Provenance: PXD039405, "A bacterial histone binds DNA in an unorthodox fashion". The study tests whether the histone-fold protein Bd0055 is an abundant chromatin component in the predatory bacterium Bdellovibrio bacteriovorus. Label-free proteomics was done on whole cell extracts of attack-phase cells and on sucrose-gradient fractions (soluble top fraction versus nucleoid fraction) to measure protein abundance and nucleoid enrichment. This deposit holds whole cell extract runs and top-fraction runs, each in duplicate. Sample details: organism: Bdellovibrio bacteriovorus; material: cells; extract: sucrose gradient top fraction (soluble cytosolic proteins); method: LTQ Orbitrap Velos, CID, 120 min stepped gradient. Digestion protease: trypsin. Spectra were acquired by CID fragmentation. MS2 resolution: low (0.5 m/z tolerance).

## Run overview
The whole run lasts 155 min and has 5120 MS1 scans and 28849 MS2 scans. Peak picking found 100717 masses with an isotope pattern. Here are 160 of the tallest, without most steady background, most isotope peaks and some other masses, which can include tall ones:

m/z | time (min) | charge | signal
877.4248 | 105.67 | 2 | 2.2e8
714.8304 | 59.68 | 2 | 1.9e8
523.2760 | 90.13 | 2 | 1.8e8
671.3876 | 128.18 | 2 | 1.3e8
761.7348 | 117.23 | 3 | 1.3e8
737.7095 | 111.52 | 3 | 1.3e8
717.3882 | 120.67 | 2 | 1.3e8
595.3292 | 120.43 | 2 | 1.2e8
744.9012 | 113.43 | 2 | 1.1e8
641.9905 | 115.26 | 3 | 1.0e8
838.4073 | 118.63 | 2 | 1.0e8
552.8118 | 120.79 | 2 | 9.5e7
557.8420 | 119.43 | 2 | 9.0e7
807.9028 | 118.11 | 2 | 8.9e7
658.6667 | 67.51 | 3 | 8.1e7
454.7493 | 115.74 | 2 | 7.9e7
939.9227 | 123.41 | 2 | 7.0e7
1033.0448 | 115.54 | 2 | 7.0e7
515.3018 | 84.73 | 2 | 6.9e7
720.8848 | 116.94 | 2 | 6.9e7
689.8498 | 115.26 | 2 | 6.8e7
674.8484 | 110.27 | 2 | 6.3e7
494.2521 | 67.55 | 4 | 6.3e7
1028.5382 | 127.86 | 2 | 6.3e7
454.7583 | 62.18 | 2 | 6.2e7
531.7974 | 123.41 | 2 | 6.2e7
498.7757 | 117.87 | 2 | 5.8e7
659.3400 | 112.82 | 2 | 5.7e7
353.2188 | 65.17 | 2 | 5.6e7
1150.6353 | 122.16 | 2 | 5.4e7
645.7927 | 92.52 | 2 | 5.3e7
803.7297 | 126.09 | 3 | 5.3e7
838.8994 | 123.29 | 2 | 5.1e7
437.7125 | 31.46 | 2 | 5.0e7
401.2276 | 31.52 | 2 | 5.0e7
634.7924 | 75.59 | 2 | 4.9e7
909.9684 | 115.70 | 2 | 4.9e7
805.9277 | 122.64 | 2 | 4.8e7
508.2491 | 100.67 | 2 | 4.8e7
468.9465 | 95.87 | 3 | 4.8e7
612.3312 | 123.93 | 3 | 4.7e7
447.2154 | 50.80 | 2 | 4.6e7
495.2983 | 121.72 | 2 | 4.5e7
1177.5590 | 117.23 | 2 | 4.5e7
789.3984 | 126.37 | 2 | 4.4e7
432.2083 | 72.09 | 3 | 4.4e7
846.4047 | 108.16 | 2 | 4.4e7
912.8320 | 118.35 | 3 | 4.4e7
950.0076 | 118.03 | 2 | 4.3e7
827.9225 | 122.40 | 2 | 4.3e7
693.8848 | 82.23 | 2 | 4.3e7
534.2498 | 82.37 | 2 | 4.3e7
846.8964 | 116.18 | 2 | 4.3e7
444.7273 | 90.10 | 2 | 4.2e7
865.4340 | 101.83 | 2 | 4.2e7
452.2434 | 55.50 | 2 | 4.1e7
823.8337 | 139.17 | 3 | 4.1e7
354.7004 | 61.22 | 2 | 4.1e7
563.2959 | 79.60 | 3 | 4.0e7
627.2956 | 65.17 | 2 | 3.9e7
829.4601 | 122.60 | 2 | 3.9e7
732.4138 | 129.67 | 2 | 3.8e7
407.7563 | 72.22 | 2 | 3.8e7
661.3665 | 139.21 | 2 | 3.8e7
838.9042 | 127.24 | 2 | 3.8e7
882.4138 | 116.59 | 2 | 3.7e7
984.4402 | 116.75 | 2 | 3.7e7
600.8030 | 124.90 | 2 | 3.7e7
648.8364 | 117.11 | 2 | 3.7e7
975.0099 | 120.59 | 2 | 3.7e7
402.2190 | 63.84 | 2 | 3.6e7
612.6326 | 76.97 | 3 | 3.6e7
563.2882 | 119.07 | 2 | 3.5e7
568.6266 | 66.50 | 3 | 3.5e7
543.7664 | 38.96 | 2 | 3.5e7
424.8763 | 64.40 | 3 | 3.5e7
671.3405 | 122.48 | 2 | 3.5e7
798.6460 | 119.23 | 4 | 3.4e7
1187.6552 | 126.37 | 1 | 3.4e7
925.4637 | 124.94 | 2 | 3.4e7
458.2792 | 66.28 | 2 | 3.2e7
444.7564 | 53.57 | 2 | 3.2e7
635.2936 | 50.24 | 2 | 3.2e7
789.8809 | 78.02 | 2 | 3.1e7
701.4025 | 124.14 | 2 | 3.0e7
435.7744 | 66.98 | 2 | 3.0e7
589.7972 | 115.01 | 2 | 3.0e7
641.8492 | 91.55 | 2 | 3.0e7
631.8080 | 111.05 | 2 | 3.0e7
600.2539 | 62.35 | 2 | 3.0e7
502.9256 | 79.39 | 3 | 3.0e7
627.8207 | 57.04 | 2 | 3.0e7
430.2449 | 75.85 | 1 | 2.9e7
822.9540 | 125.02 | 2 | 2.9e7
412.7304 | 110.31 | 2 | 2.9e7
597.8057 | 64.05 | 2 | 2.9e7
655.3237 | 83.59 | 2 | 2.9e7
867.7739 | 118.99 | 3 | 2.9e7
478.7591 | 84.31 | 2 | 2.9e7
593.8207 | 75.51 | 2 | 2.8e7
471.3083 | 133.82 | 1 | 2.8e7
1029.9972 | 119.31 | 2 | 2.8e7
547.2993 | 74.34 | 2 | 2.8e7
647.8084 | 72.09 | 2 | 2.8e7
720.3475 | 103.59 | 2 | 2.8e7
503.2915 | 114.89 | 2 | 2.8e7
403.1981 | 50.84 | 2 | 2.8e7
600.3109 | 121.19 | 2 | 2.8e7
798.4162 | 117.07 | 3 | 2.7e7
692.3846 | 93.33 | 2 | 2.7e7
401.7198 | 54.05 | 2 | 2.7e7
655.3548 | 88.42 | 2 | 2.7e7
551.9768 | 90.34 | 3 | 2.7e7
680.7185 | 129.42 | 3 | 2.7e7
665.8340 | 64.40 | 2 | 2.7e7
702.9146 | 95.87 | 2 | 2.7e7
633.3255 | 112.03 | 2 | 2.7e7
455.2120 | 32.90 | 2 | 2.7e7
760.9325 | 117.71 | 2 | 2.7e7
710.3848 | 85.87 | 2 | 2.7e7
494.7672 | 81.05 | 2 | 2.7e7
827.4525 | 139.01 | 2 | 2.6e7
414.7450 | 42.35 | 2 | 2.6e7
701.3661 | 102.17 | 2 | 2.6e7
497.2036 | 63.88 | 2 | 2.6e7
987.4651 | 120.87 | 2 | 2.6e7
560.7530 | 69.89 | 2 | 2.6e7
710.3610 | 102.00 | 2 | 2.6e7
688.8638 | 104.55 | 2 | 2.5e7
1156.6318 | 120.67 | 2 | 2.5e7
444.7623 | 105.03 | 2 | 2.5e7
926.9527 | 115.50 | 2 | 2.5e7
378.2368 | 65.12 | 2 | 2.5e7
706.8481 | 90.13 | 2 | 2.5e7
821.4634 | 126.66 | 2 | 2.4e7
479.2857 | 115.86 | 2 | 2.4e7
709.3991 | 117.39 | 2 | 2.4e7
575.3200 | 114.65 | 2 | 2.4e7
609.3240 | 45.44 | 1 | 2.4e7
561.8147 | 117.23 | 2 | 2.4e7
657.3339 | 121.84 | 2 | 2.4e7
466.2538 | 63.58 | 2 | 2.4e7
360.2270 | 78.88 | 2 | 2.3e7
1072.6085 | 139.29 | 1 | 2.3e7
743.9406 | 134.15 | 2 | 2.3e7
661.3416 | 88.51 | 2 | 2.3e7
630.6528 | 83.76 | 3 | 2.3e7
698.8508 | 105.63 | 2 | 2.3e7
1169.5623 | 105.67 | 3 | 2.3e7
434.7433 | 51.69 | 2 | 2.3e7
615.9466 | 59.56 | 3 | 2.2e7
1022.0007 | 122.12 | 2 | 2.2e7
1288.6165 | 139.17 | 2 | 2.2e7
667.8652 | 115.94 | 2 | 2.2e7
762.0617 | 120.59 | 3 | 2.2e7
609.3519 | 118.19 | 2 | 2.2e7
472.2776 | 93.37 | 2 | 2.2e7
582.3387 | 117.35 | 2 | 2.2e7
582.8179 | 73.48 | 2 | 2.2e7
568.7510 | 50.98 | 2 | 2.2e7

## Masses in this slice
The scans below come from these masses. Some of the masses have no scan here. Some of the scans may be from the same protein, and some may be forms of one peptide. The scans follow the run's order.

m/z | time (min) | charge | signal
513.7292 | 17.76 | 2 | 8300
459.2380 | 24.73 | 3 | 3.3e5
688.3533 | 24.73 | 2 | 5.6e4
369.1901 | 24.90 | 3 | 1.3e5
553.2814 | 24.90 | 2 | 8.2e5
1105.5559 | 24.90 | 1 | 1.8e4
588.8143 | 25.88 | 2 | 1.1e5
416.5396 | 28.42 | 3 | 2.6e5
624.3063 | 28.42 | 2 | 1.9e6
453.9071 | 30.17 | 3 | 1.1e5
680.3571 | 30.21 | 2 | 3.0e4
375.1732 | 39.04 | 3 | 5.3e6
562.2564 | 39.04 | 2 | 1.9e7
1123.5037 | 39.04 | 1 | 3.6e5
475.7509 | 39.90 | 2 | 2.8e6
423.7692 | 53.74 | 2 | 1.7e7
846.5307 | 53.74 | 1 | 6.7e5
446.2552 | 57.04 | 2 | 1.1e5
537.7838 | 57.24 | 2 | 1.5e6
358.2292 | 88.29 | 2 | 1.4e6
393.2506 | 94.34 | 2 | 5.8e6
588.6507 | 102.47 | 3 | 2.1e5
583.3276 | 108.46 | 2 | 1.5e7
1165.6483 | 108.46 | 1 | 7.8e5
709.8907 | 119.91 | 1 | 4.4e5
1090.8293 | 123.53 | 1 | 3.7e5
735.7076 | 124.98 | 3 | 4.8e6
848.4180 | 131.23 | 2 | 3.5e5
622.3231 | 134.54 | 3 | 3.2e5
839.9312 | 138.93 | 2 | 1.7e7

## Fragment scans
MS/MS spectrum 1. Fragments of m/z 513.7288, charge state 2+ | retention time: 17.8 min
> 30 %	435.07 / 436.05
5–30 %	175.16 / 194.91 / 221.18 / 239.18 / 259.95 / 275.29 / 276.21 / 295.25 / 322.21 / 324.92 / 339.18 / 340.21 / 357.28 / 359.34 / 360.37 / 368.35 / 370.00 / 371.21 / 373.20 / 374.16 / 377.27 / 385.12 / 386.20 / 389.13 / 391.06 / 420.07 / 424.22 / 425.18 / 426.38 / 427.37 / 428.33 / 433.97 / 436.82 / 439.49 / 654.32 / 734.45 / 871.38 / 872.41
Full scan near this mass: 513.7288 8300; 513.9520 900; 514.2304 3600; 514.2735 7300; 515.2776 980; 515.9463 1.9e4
Best candidate: KEDHSHHH
Posterior probability: 90%
Other possibilities: nothing close
Identified fragments:
mz,ion
654.32,y5
373.20,b3
734.45,b6
871.38,b7
436.05,b7²⁺
872.41,b7 iso1

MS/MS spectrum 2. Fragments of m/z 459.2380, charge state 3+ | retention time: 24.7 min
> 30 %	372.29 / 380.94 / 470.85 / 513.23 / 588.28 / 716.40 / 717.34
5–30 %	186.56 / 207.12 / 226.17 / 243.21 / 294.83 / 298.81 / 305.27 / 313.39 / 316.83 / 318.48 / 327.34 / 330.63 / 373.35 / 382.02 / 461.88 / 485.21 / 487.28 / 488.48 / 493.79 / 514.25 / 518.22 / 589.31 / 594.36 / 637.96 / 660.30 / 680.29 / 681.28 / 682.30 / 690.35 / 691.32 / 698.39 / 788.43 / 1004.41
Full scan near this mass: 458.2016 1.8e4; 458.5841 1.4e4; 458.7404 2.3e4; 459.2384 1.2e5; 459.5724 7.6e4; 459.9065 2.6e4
Best candidate: NREIM(ox)GATDPKK
Posterior probability: 99%
Other possibilities: nothing close
Identified fragments:
mz,ion
372.29,y3
487.28,y4
588.28,y5
294.83,y5²⁺
716.40,y7
513.23,b4
660.30,b5
788.43,b7
1004.41,b9
698.39,y7-H2O
493.79,b9-H2O²⁺
243.21,a2
330.63,b5²⁺ or y6²⁺
373.35,y3 iso1
514.25,b4 iso1
589.31,y5 iso1

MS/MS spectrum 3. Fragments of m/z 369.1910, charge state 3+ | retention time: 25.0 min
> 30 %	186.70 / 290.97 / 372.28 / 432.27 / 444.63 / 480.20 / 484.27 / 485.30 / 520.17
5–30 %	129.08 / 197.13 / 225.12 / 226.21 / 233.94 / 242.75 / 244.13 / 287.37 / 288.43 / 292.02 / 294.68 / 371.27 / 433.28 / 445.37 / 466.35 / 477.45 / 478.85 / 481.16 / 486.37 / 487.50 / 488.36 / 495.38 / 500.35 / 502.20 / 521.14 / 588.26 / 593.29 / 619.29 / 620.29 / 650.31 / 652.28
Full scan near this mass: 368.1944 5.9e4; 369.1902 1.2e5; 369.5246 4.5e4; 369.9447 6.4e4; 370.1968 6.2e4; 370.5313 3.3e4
Against scan 2, the neutral mass is about 270.14 Da lighter. The peaks in common include scan 2's y3, y5 and y5²⁺.
Best candidate: EIM(ox)GATDPKK
Posterior probability: 99%
Other possibilities: nothing close
Identified fragments:
mz,ion
372.28,y3
186.70,y3²⁺
588.26,y5
294.68,y5²⁺
432.27,y8²⁺
619.29,b6
480.20,b9²⁺
225.12,b2-H2O
620.29,b6 iso1

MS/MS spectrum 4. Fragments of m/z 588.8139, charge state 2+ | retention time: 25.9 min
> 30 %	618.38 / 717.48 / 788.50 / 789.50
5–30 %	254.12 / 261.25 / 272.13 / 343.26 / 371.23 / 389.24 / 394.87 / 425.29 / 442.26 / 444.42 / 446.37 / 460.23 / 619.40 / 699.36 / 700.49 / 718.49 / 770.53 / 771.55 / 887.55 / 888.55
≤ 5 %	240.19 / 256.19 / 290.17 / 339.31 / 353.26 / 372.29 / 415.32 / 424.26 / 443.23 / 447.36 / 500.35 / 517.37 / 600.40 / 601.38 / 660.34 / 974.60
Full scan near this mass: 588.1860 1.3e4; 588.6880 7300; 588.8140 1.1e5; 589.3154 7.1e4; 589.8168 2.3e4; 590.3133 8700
Best candidate: DSSVAVTAK(cam)NK
Posterior probability: 90%
Other possibilities: nothing close
Identified fragments:
mz,ion
261.25,y2
446.37,y3
517.37,y4
618.38,y5
717.48,y6
788.50,y7
394.87,y7²⁺
887.55,y8
444.42,y8²⁺
974.60,y9
290.17,b3
389.24,b4
460.23,b5
660.34,b7
500.35,y4-NH3
600.40,y5-H2O
601.38,y5-NH3
699.36,y6-H2O
770.53,y7-H2O
771.55,y7-NH3
272.13,b3-H2O
371.23,b4-H2O
442.26,b5-H2O
372.29,b4-H2O iso1
447.36,y3 iso1
619.40,y5 iso1
718.49,y6 iso1
789.50,y7 iso1

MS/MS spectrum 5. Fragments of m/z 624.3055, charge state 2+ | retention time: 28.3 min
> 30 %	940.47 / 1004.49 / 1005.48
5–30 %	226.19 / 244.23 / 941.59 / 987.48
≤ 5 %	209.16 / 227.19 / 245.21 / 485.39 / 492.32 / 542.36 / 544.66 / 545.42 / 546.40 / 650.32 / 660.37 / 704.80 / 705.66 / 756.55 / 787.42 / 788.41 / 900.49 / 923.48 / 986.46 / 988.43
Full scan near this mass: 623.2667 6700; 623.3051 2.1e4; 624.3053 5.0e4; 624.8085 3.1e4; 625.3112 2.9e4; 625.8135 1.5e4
Compared with scan 2, the neutral mass is about 128.10 Da lighter. Recurring here: that scan's b5 and b9. Moved by the same mass: that scan's y3 to 244.23 (y2 here).
Best candidate: NREIM(ox)GATDPK
Posterior probability: 90%
Other possibilities: nothing close
Identified fragments:
mz,ion
244.23,y2
660.37,b5
1004.49,b9
226.19,y2-H2O
987.48,b9-NH3
485.39,a4
988.43,b9-NH3 iso1
1005.48,b9 iso1

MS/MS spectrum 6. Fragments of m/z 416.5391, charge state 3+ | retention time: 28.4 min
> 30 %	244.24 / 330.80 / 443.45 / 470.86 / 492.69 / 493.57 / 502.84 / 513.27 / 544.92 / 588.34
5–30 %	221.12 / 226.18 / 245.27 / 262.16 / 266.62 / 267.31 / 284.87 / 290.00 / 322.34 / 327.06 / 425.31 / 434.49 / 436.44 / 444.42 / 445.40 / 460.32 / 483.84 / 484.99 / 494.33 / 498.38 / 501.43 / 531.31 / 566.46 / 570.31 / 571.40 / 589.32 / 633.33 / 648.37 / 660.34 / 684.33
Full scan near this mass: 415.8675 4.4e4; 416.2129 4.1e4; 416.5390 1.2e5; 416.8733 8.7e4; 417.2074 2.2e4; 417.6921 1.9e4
Against scan 2, the neutral mass is about 128.10 Da lighter. The peaks in common include that scan's b4 and b5. Moved by the same mass: that scan's y3 to 244.24 (y2 here), y5 to 460.32 (y4 here), y7 to 588.34 (y6 here).
Best candidate: NREIM(ox)GATDPK
Posterior probability: 99%
Other possibilities: nothing close
Identified fragments:
mz,ion
244.24,y2
460.32,y4
531.31,y5
266.62,y5²⁺
588.34,y6
513.27,b4
660.34,b5
330.80,b5²⁺
445.40,b8²⁺
502.84,b9²⁺
226.18,y2-H2O
570.31,y6-H2O
436.44,b8-H2O²⁺
589.32,y6 iso1

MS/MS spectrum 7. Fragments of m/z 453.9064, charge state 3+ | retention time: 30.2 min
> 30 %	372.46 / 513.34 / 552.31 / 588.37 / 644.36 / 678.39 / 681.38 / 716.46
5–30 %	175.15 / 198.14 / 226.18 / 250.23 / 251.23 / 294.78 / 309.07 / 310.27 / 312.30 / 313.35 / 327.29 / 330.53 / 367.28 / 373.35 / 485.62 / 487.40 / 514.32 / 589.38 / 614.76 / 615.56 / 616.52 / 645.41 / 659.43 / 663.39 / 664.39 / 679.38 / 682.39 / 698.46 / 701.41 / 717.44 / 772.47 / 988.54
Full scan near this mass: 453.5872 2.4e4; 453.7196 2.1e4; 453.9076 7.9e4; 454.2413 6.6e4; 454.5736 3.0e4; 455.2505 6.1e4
Against scan 2, this peptide measures about 15.99 Da lighter. Shared peaks include scan 2's b4, y3, y4, y5, y5²⁺ and y7. Shifted by that mass: that scan's b5 to 644.36, b7 to 772.47, b9 to 988.54.
Best candidate: NREIMGATDPKK
Posterior probability: 99%
Other possibilities: nothing close
Identified fragments:
mz,ion
372.46,y3
487.40,y4
588.37,y5
294.78,y5²⁺
659.43,y6
330.53,y6²⁺
716.46,y7
513.34,b4
644.36,b5
701.41,b6
772.47,b7
988.54,b9
698.46,y7-H2O
373.35,y3 iso1
514.32,b4 iso1
589.38,y5 iso1
645.41,b5 iso1
717.44,y7 iso1

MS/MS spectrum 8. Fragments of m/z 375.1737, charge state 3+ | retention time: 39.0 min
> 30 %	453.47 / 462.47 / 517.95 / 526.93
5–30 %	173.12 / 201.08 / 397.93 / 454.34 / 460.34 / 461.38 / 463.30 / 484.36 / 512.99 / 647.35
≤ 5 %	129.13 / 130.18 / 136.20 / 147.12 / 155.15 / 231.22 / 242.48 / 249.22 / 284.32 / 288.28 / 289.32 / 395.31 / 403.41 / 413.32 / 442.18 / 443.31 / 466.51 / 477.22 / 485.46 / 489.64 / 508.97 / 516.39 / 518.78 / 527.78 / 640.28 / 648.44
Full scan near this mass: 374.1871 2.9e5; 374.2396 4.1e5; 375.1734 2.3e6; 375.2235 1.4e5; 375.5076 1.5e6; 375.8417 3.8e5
Best candidate: AEEFYAEHK
Posterior probability: 99%
Other possibilities: nothing close
Identified fragments:
mz,ion
147.12,y1
413.32,y3
484.36,y4
647.35,y5
397.93,y6²⁺
462.47,y7²⁺
526.93,y8²⁺
201.08,b2
477.22,b4
640.28,b5
453.47,y7-H2O²⁺
517.95,y8-H2O²⁺
173.12,a2
136.20,imm(Y)
485.46,y4 iso1
648.44,y5 iso1

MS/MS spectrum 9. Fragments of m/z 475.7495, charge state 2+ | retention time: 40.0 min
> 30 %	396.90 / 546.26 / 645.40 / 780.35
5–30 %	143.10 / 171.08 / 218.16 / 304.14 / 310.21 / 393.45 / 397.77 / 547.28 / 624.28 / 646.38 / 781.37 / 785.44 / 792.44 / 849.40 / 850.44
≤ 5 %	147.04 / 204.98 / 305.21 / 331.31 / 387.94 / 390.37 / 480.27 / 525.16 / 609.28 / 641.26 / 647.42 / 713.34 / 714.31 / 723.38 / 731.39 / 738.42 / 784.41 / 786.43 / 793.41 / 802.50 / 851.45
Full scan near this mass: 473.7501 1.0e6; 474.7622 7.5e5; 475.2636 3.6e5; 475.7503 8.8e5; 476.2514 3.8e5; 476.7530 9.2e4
Best candidate: AVGNEAVYK
Posterior probability: 99%
Other possibilities: nothing close
Identified fragments:
mz,ion
147.04,y1
310.21,y2
480.27,y4
609.28,y5
723.38,y6
780.35,y7
171.08,b2
641.26,b7
525.16,b6-NH3
624.28,b7-NH3
143.10,a2
781.37,y7 iso1

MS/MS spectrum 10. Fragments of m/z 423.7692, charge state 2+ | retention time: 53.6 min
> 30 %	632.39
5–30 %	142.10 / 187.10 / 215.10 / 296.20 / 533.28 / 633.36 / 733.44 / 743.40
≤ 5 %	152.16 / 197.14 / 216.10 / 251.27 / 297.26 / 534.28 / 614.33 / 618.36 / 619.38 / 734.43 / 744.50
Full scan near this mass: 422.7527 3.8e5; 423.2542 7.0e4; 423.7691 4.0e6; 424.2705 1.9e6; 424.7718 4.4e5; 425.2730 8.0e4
Best candidate: ITVLTTAK
Posterior probability: 90%
Other possibilities: nothing close
Identified fragments:
mz,ion
533.28,y5
632.39,y6
733.44,y7
215.10,b2
614.33,y6-H2O
197.14,b2-H2O
296.20,b3-H2O
187.10,a2
534.28,y5 iso1
633.36,y6 iso1
734.43,y7 iso1

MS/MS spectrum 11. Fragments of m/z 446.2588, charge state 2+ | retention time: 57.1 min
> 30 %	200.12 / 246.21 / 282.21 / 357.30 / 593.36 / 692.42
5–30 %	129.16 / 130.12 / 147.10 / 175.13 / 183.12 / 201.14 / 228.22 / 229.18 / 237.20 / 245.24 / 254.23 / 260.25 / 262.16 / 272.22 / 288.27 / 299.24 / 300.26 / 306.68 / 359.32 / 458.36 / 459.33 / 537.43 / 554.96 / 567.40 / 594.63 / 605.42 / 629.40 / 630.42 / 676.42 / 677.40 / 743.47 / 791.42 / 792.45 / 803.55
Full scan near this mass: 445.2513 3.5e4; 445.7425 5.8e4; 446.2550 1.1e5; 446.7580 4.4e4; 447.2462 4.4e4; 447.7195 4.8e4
Best candidate: AQVYALAR
Posterior probability: 99%
Other possibilities: nothing close
Identified fragments:
mz,ion
175.13,y1
246.21,y2
359.32,y3
593.36,y5
692.42,y6
200.12,b2
299.24,b3
228.22,y2-H2O
803.55,y7-NH3
183.12,b2-NH3
282.21,b3-NH3
629.40,b6-NH3
630.42,b6-NH3 iso1

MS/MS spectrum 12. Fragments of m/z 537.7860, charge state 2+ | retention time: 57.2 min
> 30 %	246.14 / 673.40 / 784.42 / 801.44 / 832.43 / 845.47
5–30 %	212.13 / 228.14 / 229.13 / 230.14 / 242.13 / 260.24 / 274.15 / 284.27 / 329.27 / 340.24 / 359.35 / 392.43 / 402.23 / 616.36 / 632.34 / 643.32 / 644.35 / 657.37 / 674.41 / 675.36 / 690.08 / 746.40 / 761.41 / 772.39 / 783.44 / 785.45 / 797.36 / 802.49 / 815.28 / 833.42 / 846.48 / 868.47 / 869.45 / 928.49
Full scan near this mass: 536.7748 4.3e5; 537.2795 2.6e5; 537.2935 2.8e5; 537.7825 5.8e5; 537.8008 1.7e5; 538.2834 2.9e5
Best candidate: C(cam)LQGEGAVLK
Posterior probability: 99%
Other possibilities: nothing close
Identified fragments:
mz,ion
260.24,y2
359.35,y3
616.36,y6
673.40,y7
801.44,y8
274.15,b2
402.23,b3
815.28,b8
928.49,b9
242.13,y2-H2O
783.44,y8-H2O
784.42,y8-NH3
392.43,y8-H2O²⁺
797.36,b8-H2O
246.14,a2
674.41,y7 iso1
785.45,y8-NH3 iso1
802.49,y8 iso1

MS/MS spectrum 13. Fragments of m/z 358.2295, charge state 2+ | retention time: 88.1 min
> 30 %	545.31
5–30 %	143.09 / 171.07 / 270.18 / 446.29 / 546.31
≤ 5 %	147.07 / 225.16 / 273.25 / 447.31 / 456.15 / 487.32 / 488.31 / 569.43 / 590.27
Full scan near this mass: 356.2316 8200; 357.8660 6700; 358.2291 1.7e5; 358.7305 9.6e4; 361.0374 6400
Best candidate: VAVASLR
Posterior probability: 55%
Other possibilities: GLGAAAKK (prob. 15%); IGVLGTR (prob. 5%)
More than one sequence is compatible with the scan.
Identified fragments (top candidate):
mz,ion
446.29,y4
545.31,y5
273.25,y5²⁺
171.07,b2
143.09,a2
447.31,y4 iso1
546.31,y5 iso1

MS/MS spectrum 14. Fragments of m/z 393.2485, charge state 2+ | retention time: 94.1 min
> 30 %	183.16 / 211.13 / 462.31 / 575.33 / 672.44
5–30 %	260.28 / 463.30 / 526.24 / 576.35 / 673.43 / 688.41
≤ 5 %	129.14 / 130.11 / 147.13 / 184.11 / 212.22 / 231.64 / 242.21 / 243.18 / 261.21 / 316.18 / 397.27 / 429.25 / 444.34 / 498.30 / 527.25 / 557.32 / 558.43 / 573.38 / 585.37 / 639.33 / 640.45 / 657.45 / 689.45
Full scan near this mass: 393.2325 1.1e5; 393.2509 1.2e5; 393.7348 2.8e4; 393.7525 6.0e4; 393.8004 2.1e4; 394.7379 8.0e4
Best candidate: LPLPAFK
Posterior probability: 95%
Other possibilities: nothing close
Identified fragments:
mz,ion
147.13,y1
462.31,y4
231.64,y4²⁺
575.33,y5
672.44,y6
211.13,b2
639.33,b6
129.14,y1-H2O
557.32,y5-H2O
183.16,a2
463.30,y4 iso1
576.35,y5 iso1
640.45,b6 iso1
673.43,y6 iso1

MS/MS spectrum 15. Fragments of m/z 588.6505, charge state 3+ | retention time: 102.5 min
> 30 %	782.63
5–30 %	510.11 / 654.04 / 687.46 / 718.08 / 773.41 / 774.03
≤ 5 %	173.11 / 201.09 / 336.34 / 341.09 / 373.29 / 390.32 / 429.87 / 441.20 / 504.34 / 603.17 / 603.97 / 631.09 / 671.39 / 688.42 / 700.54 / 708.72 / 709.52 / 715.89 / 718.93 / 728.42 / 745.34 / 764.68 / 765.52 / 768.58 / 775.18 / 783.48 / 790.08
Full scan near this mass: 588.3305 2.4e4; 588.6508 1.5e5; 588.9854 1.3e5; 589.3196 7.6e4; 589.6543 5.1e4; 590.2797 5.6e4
Best candidate: SIEQTFSIIK(cam)PNAMK
Posterior probability: 65%
Other possibilities: SIEQTFSIIKPNAMK(cam) (prob. 5%)
The fragments leave the site open.
Identified fragments (top candidate):
mz,ion
429.87,y7²⁺
654.04,y11²⁺
718.08,y12²⁺
782.63,y13²⁺
510.11,b9²⁺
773.41,y13-H2O²⁺
173.11,a2

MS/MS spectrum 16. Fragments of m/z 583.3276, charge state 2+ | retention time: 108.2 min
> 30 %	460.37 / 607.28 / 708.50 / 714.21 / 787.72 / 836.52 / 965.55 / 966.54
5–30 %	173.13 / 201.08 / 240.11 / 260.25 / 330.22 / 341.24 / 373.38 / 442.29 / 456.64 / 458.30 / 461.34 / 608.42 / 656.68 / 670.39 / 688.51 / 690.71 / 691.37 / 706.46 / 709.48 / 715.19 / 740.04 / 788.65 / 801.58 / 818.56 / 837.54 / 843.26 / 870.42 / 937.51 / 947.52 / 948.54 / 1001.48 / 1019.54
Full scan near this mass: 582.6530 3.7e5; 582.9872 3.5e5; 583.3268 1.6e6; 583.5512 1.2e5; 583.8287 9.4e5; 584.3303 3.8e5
Best candidate: SIEQTFSIIK
Posterior probability: 99%
Other possibilities: nothing close
Identified fragments:
mz,ion
260.25,y2
373.38,y3
460.37,y4
607.28,y5
708.50,y6
836.52,y7
965.55,y8
201.08,b2
330.22,b3
458.30,b4
706.46,b6
1019.54,b9
442.29,y4-H2O
691.37,y6-NH3
818.56,y7-H2O
947.52,y8-H2O
688.51,b6-H2O
1001.48,b9-H2O
173.13,a2
461.34,y4 iso1
608.42,y5 iso1
709.48,y6 iso1
837.54,y7 iso1
966.54,y8 iso1

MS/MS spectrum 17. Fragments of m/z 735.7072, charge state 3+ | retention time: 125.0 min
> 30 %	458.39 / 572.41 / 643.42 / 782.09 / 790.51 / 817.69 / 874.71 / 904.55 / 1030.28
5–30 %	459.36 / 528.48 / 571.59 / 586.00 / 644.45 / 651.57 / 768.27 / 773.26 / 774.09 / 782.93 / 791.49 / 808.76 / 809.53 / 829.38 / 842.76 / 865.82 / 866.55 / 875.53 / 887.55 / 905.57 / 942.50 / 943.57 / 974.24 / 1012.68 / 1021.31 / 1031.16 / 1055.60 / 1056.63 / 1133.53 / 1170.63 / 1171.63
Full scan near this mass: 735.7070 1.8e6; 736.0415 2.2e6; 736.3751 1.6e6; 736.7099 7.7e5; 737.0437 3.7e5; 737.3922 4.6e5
Best candidate: DQSVHVYLLDMNFANPTIK
Posterior probability: 99%
Other possibilities: nothing close
Identified fragments:
mz,ion
458.39,y4
572.41,y5
643.42,y6
790.51,y7
904.55,y8
829.38,b7
942.50,b8
1055.60,b9
528.48,b9²⁺
1170.63,b10
586.00,b10²⁺
651.57,b11²⁺
782.09,b13²⁺
817.69,b14²⁺
874.71,b15²⁺
1030.28,b18²⁺
887.55,y8-NH3
1133.53,y10-NH3
459.36,y4 iso1
644.45,y6 iso1
791.49,y7 iso1
905.57,y8 iso1
943.57,b8 iso1
1056.63,b9 iso1
1171.63,b10 iso1

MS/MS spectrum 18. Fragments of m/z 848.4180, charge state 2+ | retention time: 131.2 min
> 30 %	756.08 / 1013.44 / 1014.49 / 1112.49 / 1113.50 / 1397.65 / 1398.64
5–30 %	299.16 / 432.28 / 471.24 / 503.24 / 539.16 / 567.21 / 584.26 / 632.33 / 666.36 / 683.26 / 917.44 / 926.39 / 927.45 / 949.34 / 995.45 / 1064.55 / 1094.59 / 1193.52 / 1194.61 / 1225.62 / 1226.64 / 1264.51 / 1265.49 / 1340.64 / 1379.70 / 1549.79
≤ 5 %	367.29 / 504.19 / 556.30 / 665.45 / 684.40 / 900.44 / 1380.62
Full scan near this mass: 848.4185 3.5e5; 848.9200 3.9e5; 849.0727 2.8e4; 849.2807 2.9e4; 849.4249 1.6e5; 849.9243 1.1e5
Best candidate: NAIGDIVSM(ox)FEAN(deam)GLK
Posterior probability: 95%
Other possibilities: nothing close
Identified fragments:
mz,ion
432.28,y4
503.24,y5
632.33,y6
926.39,y8
1013.44,y9
1112.49,y10
1225.62,y11
1340.64,y12
1397.65,y13
756.08,y14²⁺
299.16,b3
471.24,b5
584.26,b6
683.26,b7
917.44,b9
1064.55,b10
1193.52,b11
1264.51,b12
1549.79,b15
995.45,y9-H2O
1094.59,y10-H2O
567.21,b6-NH3
665.45,b7-H2O
666.36,b7-NH3
900.44,b9-NH3
556.30,a6
1379.70,b13 or y13-H2O
504.19,y5 iso1
684.40,b7 iso1
927.45,y8 iso1
1014.49,y9 iso1
1113.50,y10 iso1
1194.61,b11 iso1
1226.64,y11 iso1
1265.49,b12 iso1
1398.64,y13 iso1

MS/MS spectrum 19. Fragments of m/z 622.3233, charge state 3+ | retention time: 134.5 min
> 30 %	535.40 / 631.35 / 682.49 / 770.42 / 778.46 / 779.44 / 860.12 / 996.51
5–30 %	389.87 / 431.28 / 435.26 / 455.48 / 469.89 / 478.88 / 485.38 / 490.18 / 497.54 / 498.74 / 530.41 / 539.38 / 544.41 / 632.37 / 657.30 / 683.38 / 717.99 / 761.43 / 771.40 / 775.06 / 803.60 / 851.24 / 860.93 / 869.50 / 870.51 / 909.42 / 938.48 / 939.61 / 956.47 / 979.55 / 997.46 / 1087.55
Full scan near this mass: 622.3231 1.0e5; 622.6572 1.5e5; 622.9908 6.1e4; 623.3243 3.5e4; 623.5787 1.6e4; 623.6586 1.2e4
Best candidate: K(cm)NAIGDIVSMFEANGLK
Posterior probability: 70%
Other possibilities: nothing close
Identified fragments:
mz,ion
431.28,y4
631.35,y6
778.46,y7
389.87,y7²⁺
909.42,y8
455.48,y8²⁺
996.51,y9
498.74,y9²⁺
485.38,b4
657.30,b6
770.42,b7
869.50,b8
435.26,b8²⁺
956.47,b9
478.88,b9²⁺
1087.55,b10
544.41,b10²⁺
682.49,b12²⁺
717.99,b13²⁺
775.06,b14²⁺
803.60,b15²⁺
860.12,b16²⁺
761.43,y7-NH3
539.38,y10-H2O²⁺
938.48,b9-H2O
469.89,b9-H2O²⁺
535.40,b10-H2O²⁺
632.37,y6 iso1
771.40,b7 iso1
779.44,y7 iso1
870.51,b8 iso1
939.61,b9-H2O iso1
997.46,y9 iso1

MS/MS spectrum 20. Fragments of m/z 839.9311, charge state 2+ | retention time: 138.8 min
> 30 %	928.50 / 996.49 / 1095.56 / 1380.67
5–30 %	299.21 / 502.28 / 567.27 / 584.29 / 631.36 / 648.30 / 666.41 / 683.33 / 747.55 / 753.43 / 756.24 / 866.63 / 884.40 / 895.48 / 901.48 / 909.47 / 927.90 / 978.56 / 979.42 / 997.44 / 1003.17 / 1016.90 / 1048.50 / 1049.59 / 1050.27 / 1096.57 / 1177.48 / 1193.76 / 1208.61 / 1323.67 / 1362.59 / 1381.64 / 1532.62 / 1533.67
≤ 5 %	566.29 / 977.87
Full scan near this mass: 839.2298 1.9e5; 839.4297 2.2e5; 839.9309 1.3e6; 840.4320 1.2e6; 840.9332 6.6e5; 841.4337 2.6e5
Against scan 18, the neutral mass is about 16.97 Da lighter. The peaks in common include scan 18's b3, b6 and b7. Shifted by that mass: scan 18's b15 to 1532.62, y8 to 909.47, y9 to 996.49, y10 to 1095.56, y11 to 1208.61.
Best candidate: NAIGDIVSMFEANGLK
Posterior probability: 99%
Other possibilities: nothing close
Identified fragments:
mz,ion
502.28,y5
631.36,y6
909.47,y8
996.49,y9
1095.56,y10
1208.61,y11
1323.67,y12
1380.67,y13
747.55,y14²⁺
299.21,b3
584.29,b6
683.33,b7
901.48,b9
1048.50,b10
1177.48,b11
1532.62,b15
978.56,y9-H2O
566.29,b6-H2O
567.27,b6-NH3
666.41,b7-NH3
753.43,b8-NH3
884.40,b9-NH3
997.44,y9 iso1
1096.57,y10 iso1
1381.64,y13 iso1
1533.67,b15 iso1

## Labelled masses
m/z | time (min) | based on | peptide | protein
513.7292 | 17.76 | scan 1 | KEDHSHHH | Uncharacterized protein (Q6MKZ7)
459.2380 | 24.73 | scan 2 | NREIM(ox)GATDPKK | ndk
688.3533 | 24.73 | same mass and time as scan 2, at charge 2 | NREIM(ox)GATDPKK | ndk
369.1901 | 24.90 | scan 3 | EIM(ox)GATDPKK | ndk
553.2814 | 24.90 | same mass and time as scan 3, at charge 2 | EIM(ox)GATDPKK | ndk
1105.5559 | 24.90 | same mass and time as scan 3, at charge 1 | EIM(ox)GATDPKK | ndk
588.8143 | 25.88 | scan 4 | DSSVAVTAK(cam)NK | Uncharacterized protein (Q6MKZ7)
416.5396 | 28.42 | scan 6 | NREIM(ox)GATDPK | ndk
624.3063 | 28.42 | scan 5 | NREIM(ox)GATDPK | ndk
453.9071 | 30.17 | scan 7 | NREIMGATDPKK | ndk
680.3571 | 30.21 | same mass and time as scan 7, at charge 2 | NREIMGATDPKK | ndk
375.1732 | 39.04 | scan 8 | AEEFYAEHK | ndk
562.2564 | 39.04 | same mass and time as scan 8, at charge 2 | AEEFYAEHK | ndk
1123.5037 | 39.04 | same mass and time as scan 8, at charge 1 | AEEFYAEHK | ndk
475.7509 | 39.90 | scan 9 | AVGNEAVYK | Uncharacterized protein (Q6MKZ7)
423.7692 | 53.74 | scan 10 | ITVLTTAK | ndk
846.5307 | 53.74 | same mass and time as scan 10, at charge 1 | ITVLTTAK | ndk
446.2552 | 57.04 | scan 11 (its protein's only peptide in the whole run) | AQVYALAR | nadE (rests on one peptide)
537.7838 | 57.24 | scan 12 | C(cam)LQGEGAVLK | ndk
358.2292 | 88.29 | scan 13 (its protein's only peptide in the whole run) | VAVASLR (uncertain) | histidine kinase (A0A162GF66), if the peptide is right (rests on one peptide)
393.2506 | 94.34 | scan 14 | LPLPAFK | Uncharacterized protein (Q6MKZ7)
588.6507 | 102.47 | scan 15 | SIEQTFSIIK(cam)PNAMK (uncertain) | ndk, if the peptide is right
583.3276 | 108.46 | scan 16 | SIEQTFSIIK | ndk
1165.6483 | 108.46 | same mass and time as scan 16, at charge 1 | SIEQTFSIIK | ndk
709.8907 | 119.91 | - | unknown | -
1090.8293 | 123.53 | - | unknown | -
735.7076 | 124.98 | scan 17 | DQSVHVYLLDMNFANPTIK | Uncharacterized protein (Q6MKZ7)
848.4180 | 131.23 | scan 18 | NAIGDIVSM(ox)FEAN(deam)GLK | ndk
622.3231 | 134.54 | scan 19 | K(cm)NAIGDIVSMFEANGLK (uncertain) | ndk, if the peptide is right
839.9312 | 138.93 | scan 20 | NAIGDIVSMFEANGLK | ndk

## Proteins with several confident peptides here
- Scans 1, 4, 9, 14 and 17: 5 peptides of Uncharacterized protein (Bd2229, Q6MKZ7). These scans cover residues 44-73, 112-127 and 135-142 of its 142 residues.
- Scans 2, 3, 5, 6, 7, 8, 10, 12, 16, 18 and 20: 8 peptides of Nucleoside diphosphate kinase (ndk, Q6MGU4). These scans cover residues 2-11, 18-33, 39-55 and 76-97 of its 141 residues. Scans 15 and 19 may belong here too.